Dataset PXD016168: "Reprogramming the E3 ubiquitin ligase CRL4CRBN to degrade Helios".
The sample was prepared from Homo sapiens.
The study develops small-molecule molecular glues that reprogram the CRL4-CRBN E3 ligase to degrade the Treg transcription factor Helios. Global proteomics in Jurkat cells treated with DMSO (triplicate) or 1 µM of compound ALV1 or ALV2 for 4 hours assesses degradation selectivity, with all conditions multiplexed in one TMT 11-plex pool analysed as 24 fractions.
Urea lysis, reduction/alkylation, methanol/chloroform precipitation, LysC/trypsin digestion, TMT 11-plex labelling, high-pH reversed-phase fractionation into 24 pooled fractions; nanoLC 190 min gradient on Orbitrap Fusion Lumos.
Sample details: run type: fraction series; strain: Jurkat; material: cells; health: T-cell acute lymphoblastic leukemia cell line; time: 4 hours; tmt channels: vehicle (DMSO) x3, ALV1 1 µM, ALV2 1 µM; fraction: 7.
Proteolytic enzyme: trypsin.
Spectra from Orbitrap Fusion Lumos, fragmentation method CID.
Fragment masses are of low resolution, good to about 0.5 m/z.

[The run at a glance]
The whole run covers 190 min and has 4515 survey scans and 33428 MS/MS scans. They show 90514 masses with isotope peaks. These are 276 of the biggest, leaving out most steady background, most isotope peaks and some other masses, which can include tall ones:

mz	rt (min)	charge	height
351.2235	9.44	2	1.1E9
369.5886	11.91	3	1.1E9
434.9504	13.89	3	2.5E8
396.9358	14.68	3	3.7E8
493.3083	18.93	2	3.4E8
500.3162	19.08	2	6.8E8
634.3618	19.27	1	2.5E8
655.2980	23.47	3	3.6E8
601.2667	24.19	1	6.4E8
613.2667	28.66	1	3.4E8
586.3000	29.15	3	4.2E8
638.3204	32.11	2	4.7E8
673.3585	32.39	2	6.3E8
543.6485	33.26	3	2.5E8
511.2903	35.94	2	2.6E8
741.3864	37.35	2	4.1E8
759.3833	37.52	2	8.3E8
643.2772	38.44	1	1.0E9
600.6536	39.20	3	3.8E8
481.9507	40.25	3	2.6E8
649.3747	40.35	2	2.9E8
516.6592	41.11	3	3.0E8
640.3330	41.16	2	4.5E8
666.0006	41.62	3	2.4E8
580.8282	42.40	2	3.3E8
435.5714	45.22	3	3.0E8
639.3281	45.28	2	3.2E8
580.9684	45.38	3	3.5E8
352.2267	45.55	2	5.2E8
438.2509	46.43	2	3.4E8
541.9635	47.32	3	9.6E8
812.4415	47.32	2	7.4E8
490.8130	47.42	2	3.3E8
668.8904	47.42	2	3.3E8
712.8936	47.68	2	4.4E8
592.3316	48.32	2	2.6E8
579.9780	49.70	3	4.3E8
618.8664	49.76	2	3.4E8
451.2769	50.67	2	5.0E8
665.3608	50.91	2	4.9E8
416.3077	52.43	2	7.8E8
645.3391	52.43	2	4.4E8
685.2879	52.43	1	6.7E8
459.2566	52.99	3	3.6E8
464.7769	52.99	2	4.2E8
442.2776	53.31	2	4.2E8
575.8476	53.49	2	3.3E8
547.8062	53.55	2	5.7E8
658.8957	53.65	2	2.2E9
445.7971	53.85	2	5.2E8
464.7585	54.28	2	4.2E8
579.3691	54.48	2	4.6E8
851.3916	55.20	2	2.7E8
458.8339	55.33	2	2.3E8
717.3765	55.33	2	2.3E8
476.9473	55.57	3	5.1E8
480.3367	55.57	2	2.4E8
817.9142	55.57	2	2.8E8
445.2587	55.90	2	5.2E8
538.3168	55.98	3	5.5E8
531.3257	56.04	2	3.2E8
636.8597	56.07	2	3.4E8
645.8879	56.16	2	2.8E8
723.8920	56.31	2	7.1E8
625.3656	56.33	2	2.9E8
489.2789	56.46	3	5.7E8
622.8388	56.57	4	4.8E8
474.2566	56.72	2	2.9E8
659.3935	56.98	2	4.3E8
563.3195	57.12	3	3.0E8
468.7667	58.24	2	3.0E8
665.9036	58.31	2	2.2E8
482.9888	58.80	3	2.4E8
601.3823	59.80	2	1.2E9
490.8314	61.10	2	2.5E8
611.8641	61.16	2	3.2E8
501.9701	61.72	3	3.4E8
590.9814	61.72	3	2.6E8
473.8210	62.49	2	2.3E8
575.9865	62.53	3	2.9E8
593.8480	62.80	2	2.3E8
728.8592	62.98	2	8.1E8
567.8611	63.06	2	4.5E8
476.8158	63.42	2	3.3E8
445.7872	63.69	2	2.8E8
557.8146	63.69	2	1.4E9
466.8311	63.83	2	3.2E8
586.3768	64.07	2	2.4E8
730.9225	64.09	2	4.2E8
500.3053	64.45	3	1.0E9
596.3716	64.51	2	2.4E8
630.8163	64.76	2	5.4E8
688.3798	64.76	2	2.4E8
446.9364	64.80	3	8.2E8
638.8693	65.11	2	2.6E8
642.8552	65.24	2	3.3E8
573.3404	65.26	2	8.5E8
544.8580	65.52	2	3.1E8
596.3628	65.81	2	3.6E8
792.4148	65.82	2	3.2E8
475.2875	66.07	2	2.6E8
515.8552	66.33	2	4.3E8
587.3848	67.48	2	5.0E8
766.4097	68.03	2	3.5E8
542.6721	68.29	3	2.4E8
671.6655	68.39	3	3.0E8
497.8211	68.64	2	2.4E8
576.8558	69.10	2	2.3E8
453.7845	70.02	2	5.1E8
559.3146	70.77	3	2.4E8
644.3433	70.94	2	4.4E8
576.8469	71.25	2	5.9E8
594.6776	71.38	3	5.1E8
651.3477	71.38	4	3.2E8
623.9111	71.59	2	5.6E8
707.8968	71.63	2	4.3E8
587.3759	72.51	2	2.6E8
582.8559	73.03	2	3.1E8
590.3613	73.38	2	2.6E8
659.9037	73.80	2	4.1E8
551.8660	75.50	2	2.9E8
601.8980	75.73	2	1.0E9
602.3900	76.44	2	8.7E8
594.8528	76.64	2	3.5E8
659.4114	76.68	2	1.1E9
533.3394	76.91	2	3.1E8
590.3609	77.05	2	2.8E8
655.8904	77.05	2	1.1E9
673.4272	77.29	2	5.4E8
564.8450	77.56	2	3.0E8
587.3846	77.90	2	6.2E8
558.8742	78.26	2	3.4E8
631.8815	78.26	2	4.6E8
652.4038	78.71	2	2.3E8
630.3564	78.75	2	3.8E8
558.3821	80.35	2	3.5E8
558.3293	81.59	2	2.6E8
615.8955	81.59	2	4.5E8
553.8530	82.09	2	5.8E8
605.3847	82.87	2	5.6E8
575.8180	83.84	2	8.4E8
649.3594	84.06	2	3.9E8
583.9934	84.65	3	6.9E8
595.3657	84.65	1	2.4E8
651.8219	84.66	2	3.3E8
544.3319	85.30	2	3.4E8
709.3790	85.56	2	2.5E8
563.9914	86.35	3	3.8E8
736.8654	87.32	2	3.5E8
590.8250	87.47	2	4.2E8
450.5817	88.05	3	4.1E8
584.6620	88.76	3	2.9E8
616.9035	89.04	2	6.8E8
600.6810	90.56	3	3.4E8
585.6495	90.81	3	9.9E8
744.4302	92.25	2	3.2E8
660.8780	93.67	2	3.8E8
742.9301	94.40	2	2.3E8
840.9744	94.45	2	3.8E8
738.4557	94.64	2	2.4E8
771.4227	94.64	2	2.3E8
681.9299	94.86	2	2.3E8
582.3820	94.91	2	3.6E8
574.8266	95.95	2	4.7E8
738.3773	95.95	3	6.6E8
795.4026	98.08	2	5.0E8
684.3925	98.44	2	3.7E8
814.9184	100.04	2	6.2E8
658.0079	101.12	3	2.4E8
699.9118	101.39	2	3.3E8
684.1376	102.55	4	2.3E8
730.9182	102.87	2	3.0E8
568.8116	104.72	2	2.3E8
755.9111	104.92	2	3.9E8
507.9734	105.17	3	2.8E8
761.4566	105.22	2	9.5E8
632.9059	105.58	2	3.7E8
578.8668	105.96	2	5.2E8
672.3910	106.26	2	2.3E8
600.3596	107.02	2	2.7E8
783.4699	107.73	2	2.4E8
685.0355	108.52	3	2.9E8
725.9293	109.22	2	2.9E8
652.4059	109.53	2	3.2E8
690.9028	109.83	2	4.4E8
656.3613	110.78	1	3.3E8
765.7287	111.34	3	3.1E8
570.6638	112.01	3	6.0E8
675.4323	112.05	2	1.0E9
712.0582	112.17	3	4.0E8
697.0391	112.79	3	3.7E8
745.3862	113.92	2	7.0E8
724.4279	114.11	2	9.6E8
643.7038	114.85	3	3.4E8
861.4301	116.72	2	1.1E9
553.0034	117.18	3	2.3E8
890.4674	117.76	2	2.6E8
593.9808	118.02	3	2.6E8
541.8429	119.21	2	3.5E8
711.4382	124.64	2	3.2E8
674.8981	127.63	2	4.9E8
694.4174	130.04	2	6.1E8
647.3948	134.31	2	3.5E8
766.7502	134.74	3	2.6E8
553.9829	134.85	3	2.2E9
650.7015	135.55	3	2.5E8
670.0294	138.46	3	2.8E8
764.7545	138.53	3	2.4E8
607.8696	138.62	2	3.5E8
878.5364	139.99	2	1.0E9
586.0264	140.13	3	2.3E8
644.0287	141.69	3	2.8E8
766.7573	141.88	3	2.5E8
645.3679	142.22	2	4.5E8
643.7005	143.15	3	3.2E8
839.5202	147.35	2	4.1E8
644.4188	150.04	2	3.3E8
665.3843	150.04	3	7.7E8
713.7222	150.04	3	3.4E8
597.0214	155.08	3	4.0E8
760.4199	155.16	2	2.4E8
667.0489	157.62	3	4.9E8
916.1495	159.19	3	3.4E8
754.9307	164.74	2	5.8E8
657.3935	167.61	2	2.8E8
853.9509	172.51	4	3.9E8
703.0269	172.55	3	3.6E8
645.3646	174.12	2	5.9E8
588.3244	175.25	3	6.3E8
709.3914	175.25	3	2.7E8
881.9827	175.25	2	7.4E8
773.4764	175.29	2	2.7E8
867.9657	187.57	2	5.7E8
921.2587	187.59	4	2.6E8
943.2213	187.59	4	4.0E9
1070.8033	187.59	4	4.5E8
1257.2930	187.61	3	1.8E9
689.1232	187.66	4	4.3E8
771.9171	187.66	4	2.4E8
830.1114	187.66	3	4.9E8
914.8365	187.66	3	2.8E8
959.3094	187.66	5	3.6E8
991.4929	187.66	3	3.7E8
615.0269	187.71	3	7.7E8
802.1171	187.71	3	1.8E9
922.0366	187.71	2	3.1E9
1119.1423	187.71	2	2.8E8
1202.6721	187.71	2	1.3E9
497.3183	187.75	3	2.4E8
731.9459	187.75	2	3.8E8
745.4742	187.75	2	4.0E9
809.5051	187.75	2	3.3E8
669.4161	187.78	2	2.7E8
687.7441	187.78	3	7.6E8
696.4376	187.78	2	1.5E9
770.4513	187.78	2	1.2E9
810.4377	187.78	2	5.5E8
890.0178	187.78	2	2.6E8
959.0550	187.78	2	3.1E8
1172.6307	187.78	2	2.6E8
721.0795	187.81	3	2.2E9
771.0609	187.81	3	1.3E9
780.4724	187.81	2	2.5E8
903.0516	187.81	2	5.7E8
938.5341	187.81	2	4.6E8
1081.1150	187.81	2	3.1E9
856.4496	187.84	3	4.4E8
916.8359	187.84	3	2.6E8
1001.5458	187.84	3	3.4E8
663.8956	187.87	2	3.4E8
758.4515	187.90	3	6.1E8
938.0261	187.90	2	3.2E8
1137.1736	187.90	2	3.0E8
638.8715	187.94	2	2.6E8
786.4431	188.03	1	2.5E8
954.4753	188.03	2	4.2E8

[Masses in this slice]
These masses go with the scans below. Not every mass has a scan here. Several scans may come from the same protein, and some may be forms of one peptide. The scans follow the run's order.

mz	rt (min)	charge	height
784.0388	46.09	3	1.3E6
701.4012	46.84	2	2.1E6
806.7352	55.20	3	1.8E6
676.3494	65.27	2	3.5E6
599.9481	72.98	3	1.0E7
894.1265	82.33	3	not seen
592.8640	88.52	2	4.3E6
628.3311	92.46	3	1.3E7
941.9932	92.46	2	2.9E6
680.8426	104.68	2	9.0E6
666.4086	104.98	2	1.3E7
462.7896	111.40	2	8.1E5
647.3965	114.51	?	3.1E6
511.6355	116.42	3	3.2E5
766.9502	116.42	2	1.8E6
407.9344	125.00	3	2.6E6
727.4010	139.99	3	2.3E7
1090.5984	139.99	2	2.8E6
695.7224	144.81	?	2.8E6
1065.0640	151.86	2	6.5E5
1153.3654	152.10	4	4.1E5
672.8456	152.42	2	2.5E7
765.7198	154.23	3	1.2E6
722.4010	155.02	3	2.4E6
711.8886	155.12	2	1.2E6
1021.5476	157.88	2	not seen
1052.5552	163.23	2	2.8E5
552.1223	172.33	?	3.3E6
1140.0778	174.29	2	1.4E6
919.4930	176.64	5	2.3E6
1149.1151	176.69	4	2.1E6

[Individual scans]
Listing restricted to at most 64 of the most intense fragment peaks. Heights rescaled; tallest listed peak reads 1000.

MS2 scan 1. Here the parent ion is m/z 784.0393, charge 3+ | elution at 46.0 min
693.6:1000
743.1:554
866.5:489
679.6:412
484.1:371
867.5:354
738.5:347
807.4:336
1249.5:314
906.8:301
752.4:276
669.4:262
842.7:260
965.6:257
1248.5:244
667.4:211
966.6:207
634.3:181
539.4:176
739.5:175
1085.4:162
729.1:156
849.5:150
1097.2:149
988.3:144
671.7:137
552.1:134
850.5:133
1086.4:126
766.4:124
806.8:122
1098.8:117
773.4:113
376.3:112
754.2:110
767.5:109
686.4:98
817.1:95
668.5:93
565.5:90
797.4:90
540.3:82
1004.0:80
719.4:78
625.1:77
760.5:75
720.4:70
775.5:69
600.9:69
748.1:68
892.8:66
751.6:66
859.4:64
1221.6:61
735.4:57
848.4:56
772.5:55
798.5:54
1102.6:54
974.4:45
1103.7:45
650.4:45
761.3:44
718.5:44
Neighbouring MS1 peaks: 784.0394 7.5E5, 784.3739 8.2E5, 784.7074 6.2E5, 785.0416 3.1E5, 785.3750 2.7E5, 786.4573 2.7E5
Explained peaks:
  376.3 y1
  539.4 y2
  667.4 y3
  738.5 y4
  866.5 y5
  965.6 y6
  1102.6 y7
  552.1 y7++
  859.4 y11++
  1004.0 y13++
  669.4 y13+++
  634.3 b3
  797.4 b4
  1085.4 b6
  1248.5 b7
  693.6 b8++
  743.1 b9++
  806.8 b10++
  842.7 b11++
  906.8 b12++
  988.3 b13++
  650.4 y3-NH3
  848.4 y5-H2O
  849.5 y5-NH3
  540.3 y2 isotope
  668.5 y3 isotope
  739.5 y4 isotope
  798.5 b4 isotope
  1086.4 b6 isotope
  1103.7 y7 isotope
Possible peptides:
#1 [TMT6plex]-DC[Carbamidomethyl]EYC[Carbamidomethyl]QYHVQAQYK[TMT6plex] (secure, 99%)

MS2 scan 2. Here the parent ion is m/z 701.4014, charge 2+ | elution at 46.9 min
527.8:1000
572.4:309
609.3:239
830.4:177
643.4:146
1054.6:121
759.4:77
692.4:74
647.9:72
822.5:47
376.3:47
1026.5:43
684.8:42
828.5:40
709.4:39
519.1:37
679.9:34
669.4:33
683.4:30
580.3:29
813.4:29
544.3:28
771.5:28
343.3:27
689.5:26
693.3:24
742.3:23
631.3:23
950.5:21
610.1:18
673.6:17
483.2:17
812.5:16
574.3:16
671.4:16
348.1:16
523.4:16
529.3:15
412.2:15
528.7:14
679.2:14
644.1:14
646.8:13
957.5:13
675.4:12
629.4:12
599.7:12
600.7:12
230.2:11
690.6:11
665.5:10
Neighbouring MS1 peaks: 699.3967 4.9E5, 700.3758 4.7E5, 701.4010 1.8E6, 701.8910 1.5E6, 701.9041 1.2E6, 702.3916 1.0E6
Explained peaks: no ion series assigned
Possible peptides: no reliable match

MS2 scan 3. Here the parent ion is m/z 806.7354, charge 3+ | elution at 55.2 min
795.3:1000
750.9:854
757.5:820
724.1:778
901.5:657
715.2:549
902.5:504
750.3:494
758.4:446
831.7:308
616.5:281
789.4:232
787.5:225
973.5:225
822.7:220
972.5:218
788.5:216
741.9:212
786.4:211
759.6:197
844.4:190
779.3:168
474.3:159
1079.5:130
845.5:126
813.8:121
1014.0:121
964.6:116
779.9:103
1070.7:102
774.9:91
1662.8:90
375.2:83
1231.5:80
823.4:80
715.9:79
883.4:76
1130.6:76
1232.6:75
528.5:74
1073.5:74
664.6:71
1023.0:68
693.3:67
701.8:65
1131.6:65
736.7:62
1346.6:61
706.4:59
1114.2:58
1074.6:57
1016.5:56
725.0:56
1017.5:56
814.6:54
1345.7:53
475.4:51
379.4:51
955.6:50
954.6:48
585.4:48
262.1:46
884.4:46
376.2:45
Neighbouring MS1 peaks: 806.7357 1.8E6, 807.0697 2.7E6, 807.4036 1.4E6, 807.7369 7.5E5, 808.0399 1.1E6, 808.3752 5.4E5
Explained peaks:
  262.1 y2
  375.2 y3
  474.3 y4
  757.5 y7
  379.4 y7++
  844.4 y8
  972.5 y10
  1073.5 y11
  701.8 y14++
  787.5 b5
  1016.5 b7
  1130.6 b8
  1231.5 b9
  616.5 b9++
  1345.7 b10
  724.1 b11++
  831.7 b14++
  1079.5 b19++
  954.6 y10-H2O
  715.2 b11-H2O++
  822.7 b14-H2O++
  750.3 b12-H2O++ or y15-H2O++
  901.5 y9 or b6
  475.4 y4 isotope
  758.4 y7 isotope
  845.5 y8 isotope
  1074.6 y11 isotope
  1131.6 b8 isotope
  1232.6 b9 isotope
Possible peptides:
#1 [TMT6plex]-VAC[Carbamidomethyl]QVNDNTNTAGSPGEVLSR (secure, 99%)

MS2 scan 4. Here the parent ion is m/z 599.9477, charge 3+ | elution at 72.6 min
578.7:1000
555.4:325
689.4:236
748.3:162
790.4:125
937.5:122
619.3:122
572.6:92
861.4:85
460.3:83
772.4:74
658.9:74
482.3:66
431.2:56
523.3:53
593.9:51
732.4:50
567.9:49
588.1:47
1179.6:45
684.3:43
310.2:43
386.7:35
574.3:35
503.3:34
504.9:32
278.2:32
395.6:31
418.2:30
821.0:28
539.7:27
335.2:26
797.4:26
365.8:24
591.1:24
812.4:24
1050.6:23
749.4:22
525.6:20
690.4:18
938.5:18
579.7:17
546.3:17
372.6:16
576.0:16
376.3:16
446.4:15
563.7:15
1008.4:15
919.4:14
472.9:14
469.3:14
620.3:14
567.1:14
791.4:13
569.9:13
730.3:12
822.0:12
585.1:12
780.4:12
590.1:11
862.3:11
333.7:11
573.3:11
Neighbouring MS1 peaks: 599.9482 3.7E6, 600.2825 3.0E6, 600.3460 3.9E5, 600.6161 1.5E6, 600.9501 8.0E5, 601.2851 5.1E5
Explained peaks:
  335.2 y2
  482.3 y3
  619.3 y4
  310.2 y4++
  748.3 y5
  861.4 y6
  431.2 y6++
  1008.4 y7
  504.9 y7++
  555.4 y8++
  503.3 b3
  574.3 b4
  689.4 b5
  790.4 b6
  937.5 b7
  1050.6 b8
  1179.6 b9
  658.9 b10++
  732.4 b11++
  812.4 b12++
  772.4 b6-H2O
  386.7 b6-H2O++
  460.3 b7-H2O++
  620.3 y4 isotope
  690.4 b5 isotope
  791.4 b6 isotope
  862.3 y6 isotope
  938.5 b7 isotope
Possible peptides:
#1 [TMT6plex]-AAMADTFLEHM[Oxidation]C[Carbamidomethyl]R (secure, 99%)

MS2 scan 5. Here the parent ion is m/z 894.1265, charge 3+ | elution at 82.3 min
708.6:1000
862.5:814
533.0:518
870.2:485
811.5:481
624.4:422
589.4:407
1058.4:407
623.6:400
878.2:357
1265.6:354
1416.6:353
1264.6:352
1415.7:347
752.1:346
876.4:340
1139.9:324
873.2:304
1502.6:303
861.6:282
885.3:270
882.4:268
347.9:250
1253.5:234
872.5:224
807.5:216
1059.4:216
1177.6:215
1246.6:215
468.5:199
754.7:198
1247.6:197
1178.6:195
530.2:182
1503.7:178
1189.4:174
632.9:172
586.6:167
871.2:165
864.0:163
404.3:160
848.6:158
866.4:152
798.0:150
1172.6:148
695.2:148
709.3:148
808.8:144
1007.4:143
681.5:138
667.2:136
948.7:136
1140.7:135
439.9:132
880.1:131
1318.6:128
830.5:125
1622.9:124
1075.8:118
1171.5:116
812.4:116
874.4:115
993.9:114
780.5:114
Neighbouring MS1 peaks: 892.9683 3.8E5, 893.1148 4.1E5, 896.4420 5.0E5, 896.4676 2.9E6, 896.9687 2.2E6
Explained peaks:
  530.2 y4
  667.2 y5
  1058.4 y9
  1171.5 y10
  1318.6 y11
  1415.7 y12
  708.6 y12++
  1502.6 y13
  752.1 y13++
  808.8 y14++
  873.2 y15++
  993.9 y18++
  347.9 b4++
  807.5 b5
  404.3 b5++
  439.9 b6++
  533.0 b8++
  1177.6 b9
  589.4 b9++
  1264.6 b10
  632.9 b10++
  681.5 b11++
  811.5 b13++
  1007.4 b17++
  1075.8 b18++
  1139.9 b19++
  1189.4 b20++
  1253.5 b21++
  864.0 y15-H2O++
  1246.6 b10-H2O
  882.4 b14-H2O++
  1059.4 y9 isotope
  1178.6 b9 isotope
  1416.6 y12 isotope
  1503.7 y13 isotope
Possible peptides:
#1 [TMT6plex]-QQHALAGEISPFLC[Carbamidomethyl]SGSHQVQR with an M+1 precursor (probable, 90%)

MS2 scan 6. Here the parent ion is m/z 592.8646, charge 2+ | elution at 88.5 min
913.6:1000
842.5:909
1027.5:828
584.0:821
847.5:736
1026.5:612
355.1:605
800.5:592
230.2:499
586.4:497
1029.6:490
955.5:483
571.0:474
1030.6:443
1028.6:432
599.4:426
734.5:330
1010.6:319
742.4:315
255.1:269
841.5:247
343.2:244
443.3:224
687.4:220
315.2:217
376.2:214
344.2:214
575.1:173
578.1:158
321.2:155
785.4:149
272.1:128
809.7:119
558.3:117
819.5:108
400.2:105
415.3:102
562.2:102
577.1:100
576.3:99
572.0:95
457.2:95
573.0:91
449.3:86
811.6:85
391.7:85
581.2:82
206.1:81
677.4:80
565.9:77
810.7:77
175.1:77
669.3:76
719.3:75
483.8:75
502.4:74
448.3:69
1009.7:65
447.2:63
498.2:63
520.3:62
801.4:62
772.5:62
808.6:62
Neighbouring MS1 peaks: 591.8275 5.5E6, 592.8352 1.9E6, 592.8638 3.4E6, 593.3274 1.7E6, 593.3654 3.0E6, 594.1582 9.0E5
Explained peaks:
  175.1 y1
  272.1 y2
  498.2 y4
  599.4 y5
  785.4 y7
  842.5 y8
  343.2 b1
  400.2 b2
  457.2 b3
  586.4 b4
  687.4 b5
  800.5 b6
  913.6 b7
  1010.6 b8
  255.1 y2-NH3
  669.3 b5-H2O
  315.2 a1
  558.3 a4
  772.5 a6
  584.0 parent-H2O++
  801.4 b6 isotope
Possible peptides:
#1 [TMT6plex]-IGGETLLPR (secure, 99%)

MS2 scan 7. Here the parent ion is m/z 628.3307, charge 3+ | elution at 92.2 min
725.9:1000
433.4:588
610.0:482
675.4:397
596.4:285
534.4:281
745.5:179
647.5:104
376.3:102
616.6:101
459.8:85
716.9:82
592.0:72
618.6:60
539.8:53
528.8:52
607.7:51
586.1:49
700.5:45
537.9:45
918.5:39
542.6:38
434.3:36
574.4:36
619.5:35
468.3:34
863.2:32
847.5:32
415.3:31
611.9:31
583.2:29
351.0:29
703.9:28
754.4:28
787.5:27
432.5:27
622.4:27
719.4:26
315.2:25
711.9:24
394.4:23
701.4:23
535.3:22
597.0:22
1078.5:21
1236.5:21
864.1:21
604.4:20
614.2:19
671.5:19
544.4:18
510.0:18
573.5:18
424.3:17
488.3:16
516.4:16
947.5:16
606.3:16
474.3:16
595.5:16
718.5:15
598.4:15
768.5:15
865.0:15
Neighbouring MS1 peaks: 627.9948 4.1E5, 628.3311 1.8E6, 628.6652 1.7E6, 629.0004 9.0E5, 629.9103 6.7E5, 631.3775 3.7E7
Explained peaks:
  376.3 y1
  433.4 y2
  534.4 y3
  647.5 y4
  718.5 y5
  719.4 b4
  847.5 b5
  918.5 b6
  459.8 b6++
  1078.5 b7
  539.8 b7++
  1236.5 b9
  675.4 b10++
  725.9 b11++
  754.4 b12++
  415.3 y2-H2O
  700.5 y5-H2O
  787.5 y6-H2O
  610.0 b9-H2O++
  716.9 b11-H2O++
  745.5 b12-H2O++
  434.3 y2 isotope
  535.3 y3 isotope
Possible peptides:
#1 [TMT6plex]-DC[Carbamidomethyl]LTQAC[Carbamidomethyl]SALTGK[TMT6plex] (secure, 99%)

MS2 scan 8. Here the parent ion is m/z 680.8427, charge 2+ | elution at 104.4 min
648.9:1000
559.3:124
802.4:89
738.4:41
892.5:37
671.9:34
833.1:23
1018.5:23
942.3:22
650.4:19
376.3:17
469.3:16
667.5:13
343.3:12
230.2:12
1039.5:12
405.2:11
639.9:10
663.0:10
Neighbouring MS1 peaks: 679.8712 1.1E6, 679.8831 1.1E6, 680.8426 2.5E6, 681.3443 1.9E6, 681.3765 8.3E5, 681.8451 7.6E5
Explained peaks:
  469.3 y3
  802.4 y6
  1018.5 y8
  343.3 b1
  559.3 b3
  892.5 b6
  1039.5 b7
  671.9 parent-H2O++
Possible peptides:
#1 [TMT6plex]-ITDFGEFM[Oxidation]R (secure, 99%)

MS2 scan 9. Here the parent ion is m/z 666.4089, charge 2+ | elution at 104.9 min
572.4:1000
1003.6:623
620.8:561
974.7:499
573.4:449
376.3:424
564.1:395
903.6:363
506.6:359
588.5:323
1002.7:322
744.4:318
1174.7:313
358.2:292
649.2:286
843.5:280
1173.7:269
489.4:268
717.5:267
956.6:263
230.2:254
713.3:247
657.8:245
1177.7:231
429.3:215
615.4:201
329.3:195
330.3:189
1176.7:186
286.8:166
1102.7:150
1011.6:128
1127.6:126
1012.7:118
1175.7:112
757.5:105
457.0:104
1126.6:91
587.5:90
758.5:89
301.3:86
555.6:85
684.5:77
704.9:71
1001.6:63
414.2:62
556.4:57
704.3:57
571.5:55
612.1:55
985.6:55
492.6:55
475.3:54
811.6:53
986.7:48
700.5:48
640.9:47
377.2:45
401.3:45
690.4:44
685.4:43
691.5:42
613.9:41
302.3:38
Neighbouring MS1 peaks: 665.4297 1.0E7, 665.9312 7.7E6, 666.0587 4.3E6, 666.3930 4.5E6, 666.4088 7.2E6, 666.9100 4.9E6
Explained peaks:
  376.3 y1
  489.4 y2
  588.5 y3
  717.5 y4
  903.6 y5
  974.7 y6
  358.2 b1
  429.3 b2
  615.4 b3
  744.4 b4
  843.5 b5
  956.6 b6
  571.5 y3-NH3
  700.5 y4-NH3
  401.3 a2
  587.5 a3
  657.8 parent-H2O++
  377.2 y1 isotope
Possible peptides:
#1 [TMT6plex]-QAWEVIK[TMT6plex] (secure, 99%)

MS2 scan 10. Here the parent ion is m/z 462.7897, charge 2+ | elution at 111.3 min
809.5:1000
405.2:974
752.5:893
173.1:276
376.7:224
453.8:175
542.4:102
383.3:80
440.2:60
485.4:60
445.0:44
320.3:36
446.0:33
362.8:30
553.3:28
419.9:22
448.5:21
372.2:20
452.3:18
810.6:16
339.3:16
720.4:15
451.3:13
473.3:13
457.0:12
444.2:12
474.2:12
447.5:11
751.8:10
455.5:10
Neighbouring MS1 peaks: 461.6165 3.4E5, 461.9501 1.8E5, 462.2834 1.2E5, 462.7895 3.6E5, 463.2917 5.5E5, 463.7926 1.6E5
Explained peaks:
  173.1 y2
  383.3 y4
  440.2 y5
  553.3 y6
  485.4 b3
  542.4 b4
  752.5 b6
  809.5 b7
  453.8 parent-H2O++
  810.6 b7 isotope
Possible peptides:
#1 [TMT6plex]-AALGPLGP (secure, 99%)

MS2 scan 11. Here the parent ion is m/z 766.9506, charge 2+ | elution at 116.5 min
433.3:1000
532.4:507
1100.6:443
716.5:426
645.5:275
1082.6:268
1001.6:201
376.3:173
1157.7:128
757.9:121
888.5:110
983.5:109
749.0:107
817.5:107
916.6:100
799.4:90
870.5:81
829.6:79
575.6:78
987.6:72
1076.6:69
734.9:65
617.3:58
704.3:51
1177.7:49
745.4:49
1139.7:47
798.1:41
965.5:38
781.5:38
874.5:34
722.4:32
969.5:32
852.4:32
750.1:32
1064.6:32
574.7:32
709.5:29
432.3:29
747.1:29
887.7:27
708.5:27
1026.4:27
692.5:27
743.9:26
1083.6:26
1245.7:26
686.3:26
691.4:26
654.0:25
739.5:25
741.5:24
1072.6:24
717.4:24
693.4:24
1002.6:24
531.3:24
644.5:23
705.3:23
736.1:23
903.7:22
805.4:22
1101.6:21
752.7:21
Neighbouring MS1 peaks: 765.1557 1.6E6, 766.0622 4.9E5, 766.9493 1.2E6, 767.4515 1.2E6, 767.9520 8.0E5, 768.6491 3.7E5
Explained peaks:
  376.3 y1
  433.3 y2
  532.4 y3
  645.5 y4
  716.5 y5
  829.6 y6
  916.6 y7
  1076.6 y8
  1177.7 y9
  617.3 b5
  704.3 b6
  817.5 b7
  888.5 b8
  1001.6 b9
  1100.6 b10
  1157.7 b11
  686.3 b6-H2O
  799.4 b7-H2O
  870.5 b8-H2O
  983.5 b9-H2O
  1082.6 b10-H2O
  1139.7 b11-H2O
  1072.6 a10
  757.9 parent-H2O++
  705.3 b6 isotope
  717.4 y5 isotope
  1002.6 b9 isotope
  1083.6 b10-H2O isotope
  1101.6 b10 isotope
Possible peptides:
#1 LLETC[Carbamidomethyl]SIALVGK[TMT6plex] (secure, 99%)

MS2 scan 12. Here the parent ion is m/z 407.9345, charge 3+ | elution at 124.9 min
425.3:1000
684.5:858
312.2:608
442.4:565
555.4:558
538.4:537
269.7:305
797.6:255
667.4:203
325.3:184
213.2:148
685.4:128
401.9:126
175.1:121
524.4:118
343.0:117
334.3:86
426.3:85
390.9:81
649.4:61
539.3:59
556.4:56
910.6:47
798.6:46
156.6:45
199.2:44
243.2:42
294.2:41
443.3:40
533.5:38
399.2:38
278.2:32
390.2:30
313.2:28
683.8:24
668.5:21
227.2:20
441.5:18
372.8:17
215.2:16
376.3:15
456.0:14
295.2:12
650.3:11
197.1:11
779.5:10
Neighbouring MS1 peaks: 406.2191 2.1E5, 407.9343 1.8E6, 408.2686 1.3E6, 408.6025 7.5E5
Explained peaks:
  175.1 y1
  312.2 y2
  156.6 y2++
  425.3 y3
  213.2 y3++
  538.4 y4
  269.7 y4++
  667.4 y5
  334.3 y5++
  390.9 y6++
  442.4 b2
  555.4 b3
  278.2 b3++
  684.5 b4
  343.0 b4++
  797.6 b5
  399.2 b5++
  910.6 b6
  524.4 b7++
  649.4 y5-H2O
  325.3 y5-H2O++
  401.9 parent-H2O+++
  426.3 y3 isotope
  443.3 b2 isotope
  539.3 y4 isotope
  556.4 b3 isotope
  650.3 y5-H2O isotope
  668.5 y5 isotope
  685.4 b4 isotope
  798.6 b5 isotope
Possible peptides:
#1 [TMT6plex]-LVLEIIHR (secure, 99%)

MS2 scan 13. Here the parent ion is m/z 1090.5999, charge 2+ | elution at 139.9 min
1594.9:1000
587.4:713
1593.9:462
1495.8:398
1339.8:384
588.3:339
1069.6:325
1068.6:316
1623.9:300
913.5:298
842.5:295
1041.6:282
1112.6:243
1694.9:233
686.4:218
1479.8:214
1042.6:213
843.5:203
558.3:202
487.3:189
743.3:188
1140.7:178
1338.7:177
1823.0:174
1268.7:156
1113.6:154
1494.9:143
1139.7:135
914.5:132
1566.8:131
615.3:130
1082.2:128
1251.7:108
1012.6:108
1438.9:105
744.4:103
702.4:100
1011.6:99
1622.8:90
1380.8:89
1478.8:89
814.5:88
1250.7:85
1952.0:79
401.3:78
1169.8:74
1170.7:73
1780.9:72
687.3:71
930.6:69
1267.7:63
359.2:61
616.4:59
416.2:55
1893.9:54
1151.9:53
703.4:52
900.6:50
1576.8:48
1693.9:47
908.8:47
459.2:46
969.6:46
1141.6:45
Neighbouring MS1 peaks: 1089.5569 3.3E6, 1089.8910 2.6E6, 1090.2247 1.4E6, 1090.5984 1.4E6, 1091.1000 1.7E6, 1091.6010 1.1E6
Explained peaks:
  401.3 y3
  587.4 y5
  702.4 y6
  914.5 y8
  1011.6 y9
  1068.6 y10
  1139.7 y11
  1267.7 y12
  1338.7 y13
  1494.9 y15
  1622.8 y17
  1693.9 y18
  359.2 b1
  416.2 b2
  487.3 b3
  558.3 b4
  615.3 b5
  686.4 b6
  743.3 b7
  842.5 b8
  913.5 b9
  1041.6 b10
  1112.6 b11
  1169.8 b12
  1478.8 b15
  1593.9 b16
  1250.7 y12-NH3
  1576.8 b16-NH3
  459.2 a3
  814.5 a8
  588.3 y5 isotope
  616.4 b5 isotope
  687.3 b6 isotope
  703.4 y6 isotope
  744.4 b7 isotope
  843.5 b8 isotope
  1042.6 b10 isotope
  1113.6 b11 isotope
Possible peptides:
#1 [TMT6plex]-EGAAGAGVAQAGPLVDGELLR (secure, 99%)

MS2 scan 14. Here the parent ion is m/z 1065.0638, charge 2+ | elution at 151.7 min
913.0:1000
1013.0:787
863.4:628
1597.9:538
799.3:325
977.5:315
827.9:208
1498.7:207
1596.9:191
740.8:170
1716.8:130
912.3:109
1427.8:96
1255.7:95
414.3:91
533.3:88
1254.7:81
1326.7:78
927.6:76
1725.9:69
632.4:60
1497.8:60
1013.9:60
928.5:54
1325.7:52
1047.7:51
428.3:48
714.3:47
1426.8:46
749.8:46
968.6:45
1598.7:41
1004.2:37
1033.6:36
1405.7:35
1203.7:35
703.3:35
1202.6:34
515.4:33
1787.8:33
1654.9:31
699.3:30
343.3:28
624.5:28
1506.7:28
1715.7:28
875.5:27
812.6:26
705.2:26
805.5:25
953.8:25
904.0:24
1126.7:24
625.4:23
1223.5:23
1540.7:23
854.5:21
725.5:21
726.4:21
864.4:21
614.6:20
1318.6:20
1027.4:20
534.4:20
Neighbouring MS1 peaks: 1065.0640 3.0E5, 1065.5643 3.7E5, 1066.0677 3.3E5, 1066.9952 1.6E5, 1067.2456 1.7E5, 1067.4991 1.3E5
Explained peaks:
  533.3 y6
  632.4 y7
  703.3 y8
  875.5 y10
  1202.6 y13
  343.3 b1
  414.3 b2
  624.5 b4
  725.5 b5
  812.6 b6
  927.6 b7
  1254.7 b10
  1325.7 b11
  1426.8 b12
  1497.8 b13
  1596.9 b14
  534.4 y6 isotope
  928.5 b7 isotope
Possible peptides:
#1 [TMT6plex]-LAPITSDPTEATAVGAVEAS (probable, 90%)

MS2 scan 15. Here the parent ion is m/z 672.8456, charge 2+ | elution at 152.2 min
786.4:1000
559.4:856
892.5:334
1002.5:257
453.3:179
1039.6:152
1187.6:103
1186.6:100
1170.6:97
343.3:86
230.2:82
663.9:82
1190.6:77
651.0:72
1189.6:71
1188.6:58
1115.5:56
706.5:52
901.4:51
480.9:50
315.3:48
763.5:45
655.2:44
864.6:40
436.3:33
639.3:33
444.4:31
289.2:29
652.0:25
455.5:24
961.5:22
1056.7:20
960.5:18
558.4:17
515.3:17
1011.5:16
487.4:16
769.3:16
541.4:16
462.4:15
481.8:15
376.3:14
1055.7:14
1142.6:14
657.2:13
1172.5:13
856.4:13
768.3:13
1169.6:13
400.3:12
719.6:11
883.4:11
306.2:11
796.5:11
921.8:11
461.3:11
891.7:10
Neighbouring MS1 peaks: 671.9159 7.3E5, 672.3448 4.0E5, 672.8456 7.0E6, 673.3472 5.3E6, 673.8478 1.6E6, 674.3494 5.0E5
Compared with scan 8, this peptide measures about 15.99 Da lighter. The peaks in common include that scan's b1, b3, b6 and b7. Shifted by that mass: scan 8's y3 to 453.3, y6 to 786.4, y8 to 1002.5.
Explained peaks:
  306.2 y2
  453.3 y3
  639.3 y5
  786.4 y6
  901.4 y7
  1002.5 y8
  343.3 b1
  444.4 b2
  559.4 b3
  706.5 b4
  763.5 b5
  892.5 b6
  1039.6 b7
  1170.6 b8
  289.2 y2-NH3
  436.3 y3-NH3
  315.3 a1
  864.6 a6
  663.9 parent-H2O++
Possible peptides:
#1 [TMT6plex]-ITDFGEFMR (secure, 99%)

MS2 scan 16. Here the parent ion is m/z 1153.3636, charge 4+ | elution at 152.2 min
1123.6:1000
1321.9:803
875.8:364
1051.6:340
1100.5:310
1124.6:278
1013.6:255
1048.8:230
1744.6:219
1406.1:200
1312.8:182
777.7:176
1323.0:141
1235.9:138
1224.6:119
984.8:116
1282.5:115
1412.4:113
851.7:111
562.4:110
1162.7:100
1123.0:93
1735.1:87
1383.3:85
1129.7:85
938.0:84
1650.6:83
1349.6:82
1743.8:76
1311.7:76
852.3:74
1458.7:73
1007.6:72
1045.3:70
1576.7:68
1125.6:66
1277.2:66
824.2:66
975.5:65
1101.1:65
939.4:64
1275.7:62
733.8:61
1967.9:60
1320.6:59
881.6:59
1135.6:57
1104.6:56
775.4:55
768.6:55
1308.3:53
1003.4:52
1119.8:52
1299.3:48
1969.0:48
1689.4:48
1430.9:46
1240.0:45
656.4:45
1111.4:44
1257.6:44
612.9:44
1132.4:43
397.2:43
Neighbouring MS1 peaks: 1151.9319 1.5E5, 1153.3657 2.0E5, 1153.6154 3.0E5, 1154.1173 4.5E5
Explained peaks:
  939.4 y7
  1123.6 y9
  1224.6 y10
  1311.7 y11
  1458.7 y12
  1967.9 y17
  984.8 y17++
  1257.6 y23++
  1430.9 y27++
  1744.6 y34++
  777.7 b11++
  875.8 b13++
  1048.8 b17++
  1235.9 b21++
  1321.9 b23++
  1406.1 b25++
  938.0 b25+++
  1576.7 b28++
  1051.6 b28+++
  1100.5 b29+++
  1129.7 b30+++
  1282.5 b35+++
  1349.6 b37+++
  1383.3 b38+++
  1412.4 b39+++
  1104.6 b6-H2O
  1277.2 b22-H2O++
  1312.8 b23-H2O++
  1735.1 b31-H2O++
  1124.6 y9 isotope
  1969.0 y17 isotope
Possible peptides:
#1 [TMT6plex]-K[TMT6plex]PHTSLTTAASPVSTSAGGIM[Oxidation]TAPAIDIFSTPSSSNSTSK[TMT6plex] with an M+1 precursor (secure, 99%)

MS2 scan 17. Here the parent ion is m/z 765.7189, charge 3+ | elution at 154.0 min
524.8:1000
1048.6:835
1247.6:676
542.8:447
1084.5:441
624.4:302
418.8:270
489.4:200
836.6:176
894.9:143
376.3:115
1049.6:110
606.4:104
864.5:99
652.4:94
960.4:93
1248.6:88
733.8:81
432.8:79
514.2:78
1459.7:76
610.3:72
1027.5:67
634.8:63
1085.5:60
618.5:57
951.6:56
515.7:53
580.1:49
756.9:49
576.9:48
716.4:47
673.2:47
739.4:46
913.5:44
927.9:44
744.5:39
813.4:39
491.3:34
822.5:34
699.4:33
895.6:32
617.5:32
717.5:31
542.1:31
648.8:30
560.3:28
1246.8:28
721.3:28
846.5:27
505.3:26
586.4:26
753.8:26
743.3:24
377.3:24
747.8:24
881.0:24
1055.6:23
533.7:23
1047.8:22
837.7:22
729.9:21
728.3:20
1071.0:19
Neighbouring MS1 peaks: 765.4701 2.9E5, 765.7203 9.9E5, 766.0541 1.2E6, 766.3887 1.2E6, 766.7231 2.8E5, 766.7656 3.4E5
Explained peaks:
  376.3 y1
  489.4 y2
  652.4 y3
  739.4 y4
  836.6 y5
  418.8 y5++
  951.6 y6
  1048.6 y7
  524.8 y7++
  606.4 y8++
  634.8 y9++
  716.4 y10++
  491.3 b3
  864.5 b6
  1027.5 b7
  1084.5 b8
  542.8 b8++
  1247.6 b9
  624.4 b9++
  1459.7 b11
  822.5 b13++
  699.4 b5-H2O
  846.5 b6-H2O
  533.7 b8-H2O++
  813.4 b13-H2O++
  894.9 b14-H2O++
  560.3 a4
  960.4 b15++ or y15++
  837.7 y5 isotope
  1049.6 y7 isotope
  1085.5 b8 isotope
  1248.6 b9 isotope
Possible peptides:
#1 [TMT6plex]-FGGPEM[Oxidation]YGYPDPSYLK[TMT6plex] (secure, 99%)

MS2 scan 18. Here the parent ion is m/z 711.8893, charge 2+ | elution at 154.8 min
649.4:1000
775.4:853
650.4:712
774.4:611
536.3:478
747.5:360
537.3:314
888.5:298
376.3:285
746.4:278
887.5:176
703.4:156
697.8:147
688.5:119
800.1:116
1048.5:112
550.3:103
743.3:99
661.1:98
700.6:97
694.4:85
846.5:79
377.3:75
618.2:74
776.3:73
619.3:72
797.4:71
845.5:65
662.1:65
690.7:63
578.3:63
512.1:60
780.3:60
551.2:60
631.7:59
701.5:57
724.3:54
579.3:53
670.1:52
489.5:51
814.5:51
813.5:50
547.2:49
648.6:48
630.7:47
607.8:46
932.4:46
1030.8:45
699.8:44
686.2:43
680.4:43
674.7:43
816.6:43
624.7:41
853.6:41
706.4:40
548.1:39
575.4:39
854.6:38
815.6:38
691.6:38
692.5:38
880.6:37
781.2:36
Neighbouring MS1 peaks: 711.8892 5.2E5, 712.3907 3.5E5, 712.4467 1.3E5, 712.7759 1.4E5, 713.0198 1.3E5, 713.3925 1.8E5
Explained peaks: no ion series assigned
Possible peptides: not identified

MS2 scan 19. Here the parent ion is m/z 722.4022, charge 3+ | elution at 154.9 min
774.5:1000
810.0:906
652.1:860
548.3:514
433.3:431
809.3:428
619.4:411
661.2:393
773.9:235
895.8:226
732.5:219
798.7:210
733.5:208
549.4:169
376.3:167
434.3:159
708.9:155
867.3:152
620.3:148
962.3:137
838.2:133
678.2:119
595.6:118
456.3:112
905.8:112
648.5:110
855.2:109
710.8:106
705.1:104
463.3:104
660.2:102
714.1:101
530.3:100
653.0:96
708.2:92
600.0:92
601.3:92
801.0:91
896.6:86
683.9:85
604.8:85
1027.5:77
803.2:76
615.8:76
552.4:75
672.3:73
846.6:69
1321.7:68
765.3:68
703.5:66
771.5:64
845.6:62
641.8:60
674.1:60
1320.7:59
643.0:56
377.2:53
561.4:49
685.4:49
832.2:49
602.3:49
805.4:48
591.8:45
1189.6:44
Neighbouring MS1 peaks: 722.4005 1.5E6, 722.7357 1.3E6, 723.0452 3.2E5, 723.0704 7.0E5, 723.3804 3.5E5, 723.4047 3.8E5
Explained peaks:
  376.3 y1
  433.3 y2
  548.3 y3
  619.4 y4
  732.5 y5
  845.6 y6
  660.2 y11++
  456.3 b2
  703.5 b4
  604.8 b10++
  1320.7 b11
  661.2 b11++
  773.9 b13++
  809.3 b14++
  867.3 b15++
  895.8 b16++
  530.3 y3-H2O
  601.3 y4-H2O
  846.6 y15-H2O++
  685.4 b4-H2O
  1189.6 b10-H2O
  652.1 b11-H2O++
  377.2 y1 isotope
  434.3 y2 isotope
  549.4 y3 isotope
  620.3 y4 isotope
Possible peptides:
#1 [TMT6plex]-LISC[Carbamidomethyl]SGDTGSLILADGK[TMT6plex] (secure, 99%)

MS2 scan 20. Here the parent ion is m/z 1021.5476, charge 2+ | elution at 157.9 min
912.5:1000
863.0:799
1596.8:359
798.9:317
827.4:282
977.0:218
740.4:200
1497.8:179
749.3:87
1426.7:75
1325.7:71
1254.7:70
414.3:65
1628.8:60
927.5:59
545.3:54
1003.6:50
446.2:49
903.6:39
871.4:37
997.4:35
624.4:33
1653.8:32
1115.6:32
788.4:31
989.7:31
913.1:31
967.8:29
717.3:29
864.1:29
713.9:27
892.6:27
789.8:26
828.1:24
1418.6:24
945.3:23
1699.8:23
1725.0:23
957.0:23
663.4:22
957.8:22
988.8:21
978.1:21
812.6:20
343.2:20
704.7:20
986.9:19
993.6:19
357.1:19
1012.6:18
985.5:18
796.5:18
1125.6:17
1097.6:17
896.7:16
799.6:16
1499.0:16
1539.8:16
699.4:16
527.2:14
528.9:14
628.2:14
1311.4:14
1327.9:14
Against scan 14, the neutral mass is about 87.03 Da lighter. Recurring here: scan 14's b4, b6, b7, b10, b11, b12, b13 and b14. Moved by the same mass: that scan's y6 to 446.2 (y5 here), y7 to 545.3 (y6 here), y10 to 788.4 (y9 here), y13 to 1115.6 (y12 here).
Explained peaks:
  446.2 y5
  545.3 y6
  717.3 y8
  788.4 y9
  1115.6 y12
  1418.6 y15
  1628.8 y17
  1699.8 y18
  343.2 b1
  414.3 b2
  624.4 b4
  812.6 b6
  927.5 b7
  1125.6 b9
  1254.7 b10
  1325.7 b11
  1426.7 b12
  1497.8 b13
  1596.8 b14
  1653.8 b15
  1725.0 b16
  1499.0 b13 isotope
Possible peptides:
#1 [TMT6plex]-LAPITSDPTEATAVGAVEA (secure, 99%)

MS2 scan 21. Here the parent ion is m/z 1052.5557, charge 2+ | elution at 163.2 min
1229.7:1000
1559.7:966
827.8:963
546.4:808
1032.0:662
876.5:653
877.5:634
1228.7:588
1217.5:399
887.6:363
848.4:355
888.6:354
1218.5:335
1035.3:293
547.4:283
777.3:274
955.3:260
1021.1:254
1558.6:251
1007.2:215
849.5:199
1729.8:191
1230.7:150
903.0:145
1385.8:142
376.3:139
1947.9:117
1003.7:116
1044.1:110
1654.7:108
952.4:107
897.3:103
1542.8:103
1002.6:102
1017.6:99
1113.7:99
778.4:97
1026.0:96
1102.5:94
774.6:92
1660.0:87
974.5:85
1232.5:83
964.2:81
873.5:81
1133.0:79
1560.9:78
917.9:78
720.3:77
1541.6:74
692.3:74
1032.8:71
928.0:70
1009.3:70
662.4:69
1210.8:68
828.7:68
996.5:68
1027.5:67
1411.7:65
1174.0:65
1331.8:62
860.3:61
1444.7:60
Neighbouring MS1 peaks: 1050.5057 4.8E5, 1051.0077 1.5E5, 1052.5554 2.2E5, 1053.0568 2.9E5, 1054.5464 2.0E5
Explained peaks:
  376.3 y1
  546.4 y3
  774.6 y5
  887.6 y6
  1002.6 y7
  1228.7 y9
  720.3 b4
  777.3 b5
  876.5 b6
  1102.5 b8
  1217.5 b9
  1558.6 b12
  1113.7 y8-H2O
  1210.8 y9-H2O
  1541.6 b12-NH3
  692.3 a4
  848.4 a6
  547.4 y3 isotope
  778.4 b5 isotope
  1218.5 b9 isotope
Possible peptides:
#1 [TMT6plex]-SENC[Carbamidomethyl]GVPEDLLN[Deamidated]GLK[TMT6plex] (probable, 95%)

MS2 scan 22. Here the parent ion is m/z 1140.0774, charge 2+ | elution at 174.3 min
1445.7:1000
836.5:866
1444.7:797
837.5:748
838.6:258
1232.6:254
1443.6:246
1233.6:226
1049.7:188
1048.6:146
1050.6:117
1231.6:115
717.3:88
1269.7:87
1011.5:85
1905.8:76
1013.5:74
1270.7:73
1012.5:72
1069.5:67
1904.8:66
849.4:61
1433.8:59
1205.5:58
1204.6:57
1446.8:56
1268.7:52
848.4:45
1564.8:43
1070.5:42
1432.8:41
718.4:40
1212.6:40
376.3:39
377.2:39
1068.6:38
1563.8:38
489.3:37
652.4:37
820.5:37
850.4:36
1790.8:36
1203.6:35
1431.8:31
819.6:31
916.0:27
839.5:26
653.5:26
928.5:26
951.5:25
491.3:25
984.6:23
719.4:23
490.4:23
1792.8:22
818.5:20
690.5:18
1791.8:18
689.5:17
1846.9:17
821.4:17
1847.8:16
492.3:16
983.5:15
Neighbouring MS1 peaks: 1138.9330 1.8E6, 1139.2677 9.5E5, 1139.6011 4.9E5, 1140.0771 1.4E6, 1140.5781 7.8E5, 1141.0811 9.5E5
Relative to scan 17, the neutral mass is about 15.99 Da lighter. Shared peaks include that scan's b3, y1, y2, y3, y5, y6 and y7. Moved by the same mass: that scan's b6 to 848.4, b7 to 1011.5, b8 to 1068.6, b9 to 1231.6, b11 to 1443.6.
Explained peaks:
  376.3 y1
  489.3 y2
  652.4 y3
  836.5 y5
  951.5 y6
  1048.6 y7
  1268.7 y9
  1431.8 y10
  491.3 b3
  717.3 b5
  848.4 b6
  1011.5 b7
  1068.6 b8
  1231.6 b9
  1443.6 b11
  1790.8 b14
  818.5 y5-H2O
  819.6 y5-NH3
  820.5 a6
  983.5 a7
  1203.6 a9
  718.4 b5 isotope
  1791.8 b14 isotope
Possible peptides:
#1 [TMT6plex]-FGGPEMYGYPDPSYLK[TMT6plex] (secure, 99%)

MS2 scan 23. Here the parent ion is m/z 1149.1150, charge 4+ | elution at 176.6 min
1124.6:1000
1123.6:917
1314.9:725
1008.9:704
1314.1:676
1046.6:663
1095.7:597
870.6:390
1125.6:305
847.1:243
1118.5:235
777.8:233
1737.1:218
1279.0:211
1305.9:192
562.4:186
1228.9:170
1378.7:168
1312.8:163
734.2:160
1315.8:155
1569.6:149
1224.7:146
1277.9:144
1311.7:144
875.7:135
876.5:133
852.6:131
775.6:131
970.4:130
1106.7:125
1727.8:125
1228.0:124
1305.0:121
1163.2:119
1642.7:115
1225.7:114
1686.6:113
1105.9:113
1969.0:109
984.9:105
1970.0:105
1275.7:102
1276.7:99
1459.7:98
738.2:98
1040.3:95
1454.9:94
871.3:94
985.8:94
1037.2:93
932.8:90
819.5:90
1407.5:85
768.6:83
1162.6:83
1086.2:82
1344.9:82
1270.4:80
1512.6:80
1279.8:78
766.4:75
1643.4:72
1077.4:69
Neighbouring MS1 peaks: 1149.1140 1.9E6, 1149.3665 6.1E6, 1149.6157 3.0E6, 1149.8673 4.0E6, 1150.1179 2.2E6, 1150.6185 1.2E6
Explained peaks:
  852.6 y6
  1123.6 y9
  1224.7 y10
  1311.7 y11
  984.9 y17++
  734.2 b10++
  777.8 b11++
  875.7 b13++
  1077.4 b18++
  1105.9 b19++
  1162.6 b20++
  1228.0 b21++
  1314.1 b23++
  1305.0 b23-H2O++
  1225.7 y10 isotope
Possible peptides:
#1 [TMT6plex]-K[TMT6plex]PHTSLTTAASPVSTSAGGIMTAPAIDIFSTPSSSNSTSK[TMT6plex] (probable, 90%)

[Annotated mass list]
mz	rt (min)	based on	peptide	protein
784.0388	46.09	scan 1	[TMT6plex]-DC[Carbamidomethyl]EYC[Carbamidomethyl]QYHVQAQYK[TMT6plex]	MCM10
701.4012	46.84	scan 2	unknown	-
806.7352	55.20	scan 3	[TMT6plex]-VAC[Carbamidomethyl]QVNDNTNTAGSPGEVLSR	TRRAP
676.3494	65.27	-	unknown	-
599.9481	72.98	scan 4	[TMT6plex]-AAMADTFLEHM[Oxidation]C[Carbamidomethyl]R	PKM
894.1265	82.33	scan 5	[TMT6plex]-QQHALAGEISPFLC[Carbamidomethyl]SGSHQVQR with an M+1 precursor	TRRAP
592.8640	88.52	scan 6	[TMT6plex]-IGGETLLPR	MCM10
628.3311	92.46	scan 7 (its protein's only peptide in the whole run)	[TMT6plex]-DC[Carbamidomethyl]LTQAC[Carbamidomethyl]SALTGK[TMT6plex]	ARFRP1 (rests on one peptide)
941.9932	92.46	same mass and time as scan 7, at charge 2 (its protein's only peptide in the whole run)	[TMT6plex]-DC[Carbamidomethyl]LTQAC[Carbamidomethyl]SALTGK[TMT6plex]	ARFRP1 (rests on one peptide)
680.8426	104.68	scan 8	[TMT6plex]-ITDFGEFM[Oxidation]R	INTS13
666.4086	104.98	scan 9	[TMT6plex]-QAWEVIK[TMT6plex]	TRRAP
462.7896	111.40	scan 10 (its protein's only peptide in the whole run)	[TMT6plex]-AALGPLGP	RASAL1 (rests on one peptide)
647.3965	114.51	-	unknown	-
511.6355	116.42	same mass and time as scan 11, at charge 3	LLETC[Carbamidomethyl]SIALVGK[TMT6plex]	CTPS1
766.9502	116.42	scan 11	LLETC[Carbamidomethyl]SIALVGK[TMT6plex]	CTPS1
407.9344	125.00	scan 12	[TMT6plex]-LVLEIIHR	TRRAP
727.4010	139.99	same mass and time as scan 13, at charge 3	[TMT6plex]-EGAAGAGVAQAGPLVDGELLR	GRIPAP1
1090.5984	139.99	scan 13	[TMT6plex]-EGAAGAGVAQAGPLVDGELLR	GRIPAP1
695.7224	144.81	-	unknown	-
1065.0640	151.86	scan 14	[TMT6plex]-LAPITSDPTEATAVGAVEAS	PKM
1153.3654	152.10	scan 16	[TMT6plex]-K[TMT6plex]PHTSLTTAASPVSTSAGGIM[Oxidation]TAPAIDIFSTPSSSNSTSK[TMT6plex] with an M+1 precursor	PICALM
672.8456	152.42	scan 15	[TMT6plex]-ITDFGEFMR	INTS13
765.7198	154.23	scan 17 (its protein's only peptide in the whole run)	[TMT6plex]-FGGPEM[Oxidation]YGYPDPSYLK[TMT6plex]	DTX3L (rests on one peptide)
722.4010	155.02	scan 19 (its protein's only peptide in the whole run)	[TMT6plex]-LISC[Carbamidomethyl]SGDTGSLILADGK[TMT6plex]	GANC (rests on one peptide)
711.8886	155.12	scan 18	unknown	-
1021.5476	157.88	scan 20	[TMT6plex]-LAPITSDPTEATAVGAVEA	PKM
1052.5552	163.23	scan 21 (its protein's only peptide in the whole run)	[TMT6plex]-SENC[Carbamidomethyl]GVPEDLLN[Deamidated]GLK[TMT6plex]	TTC1 (rests on one peptide)
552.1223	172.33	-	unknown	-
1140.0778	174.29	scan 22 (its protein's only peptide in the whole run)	[TMT6plex]-FGGPEMYGYPDPSYLK[TMT6plex]	DTX3L (rests on one peptide)
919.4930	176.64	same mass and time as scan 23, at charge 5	[TMT6plex]-K[TMT6plex]PHTSLTTAASPVSTSAGGIMTAPAIDIFSTPSSSNSTSK[TMT6plex]	PICALM
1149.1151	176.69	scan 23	[TMT6plex]-K[TMT6plex]PHTSLTTAASPVSTSAGGIMTAPAIDIFSTPSSSNSTSK[TMT6plex]	PICALM

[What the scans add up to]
- Scans 1 and 6: 2 peptides of Protein MCM10 homolog (MCM10, Q7L590). These scans cover residues 408-421 and 855-863 of its 875 residues.
- Scans 3, 5, 9 and 12: 4 peptides of Transformation/transcription domain-associated protein (TRRAP, Q9Y4A5). These scans cover residues 92-99, 962-968, 2104-2124 and 2644-2665 of its 3859 residues.
- Scans 4, 14 and 20: 3 peptides of Pyruvate kinase PKM (PKM, P14618). These scans cover residues 20-32 and 401-420 of its 531 residues.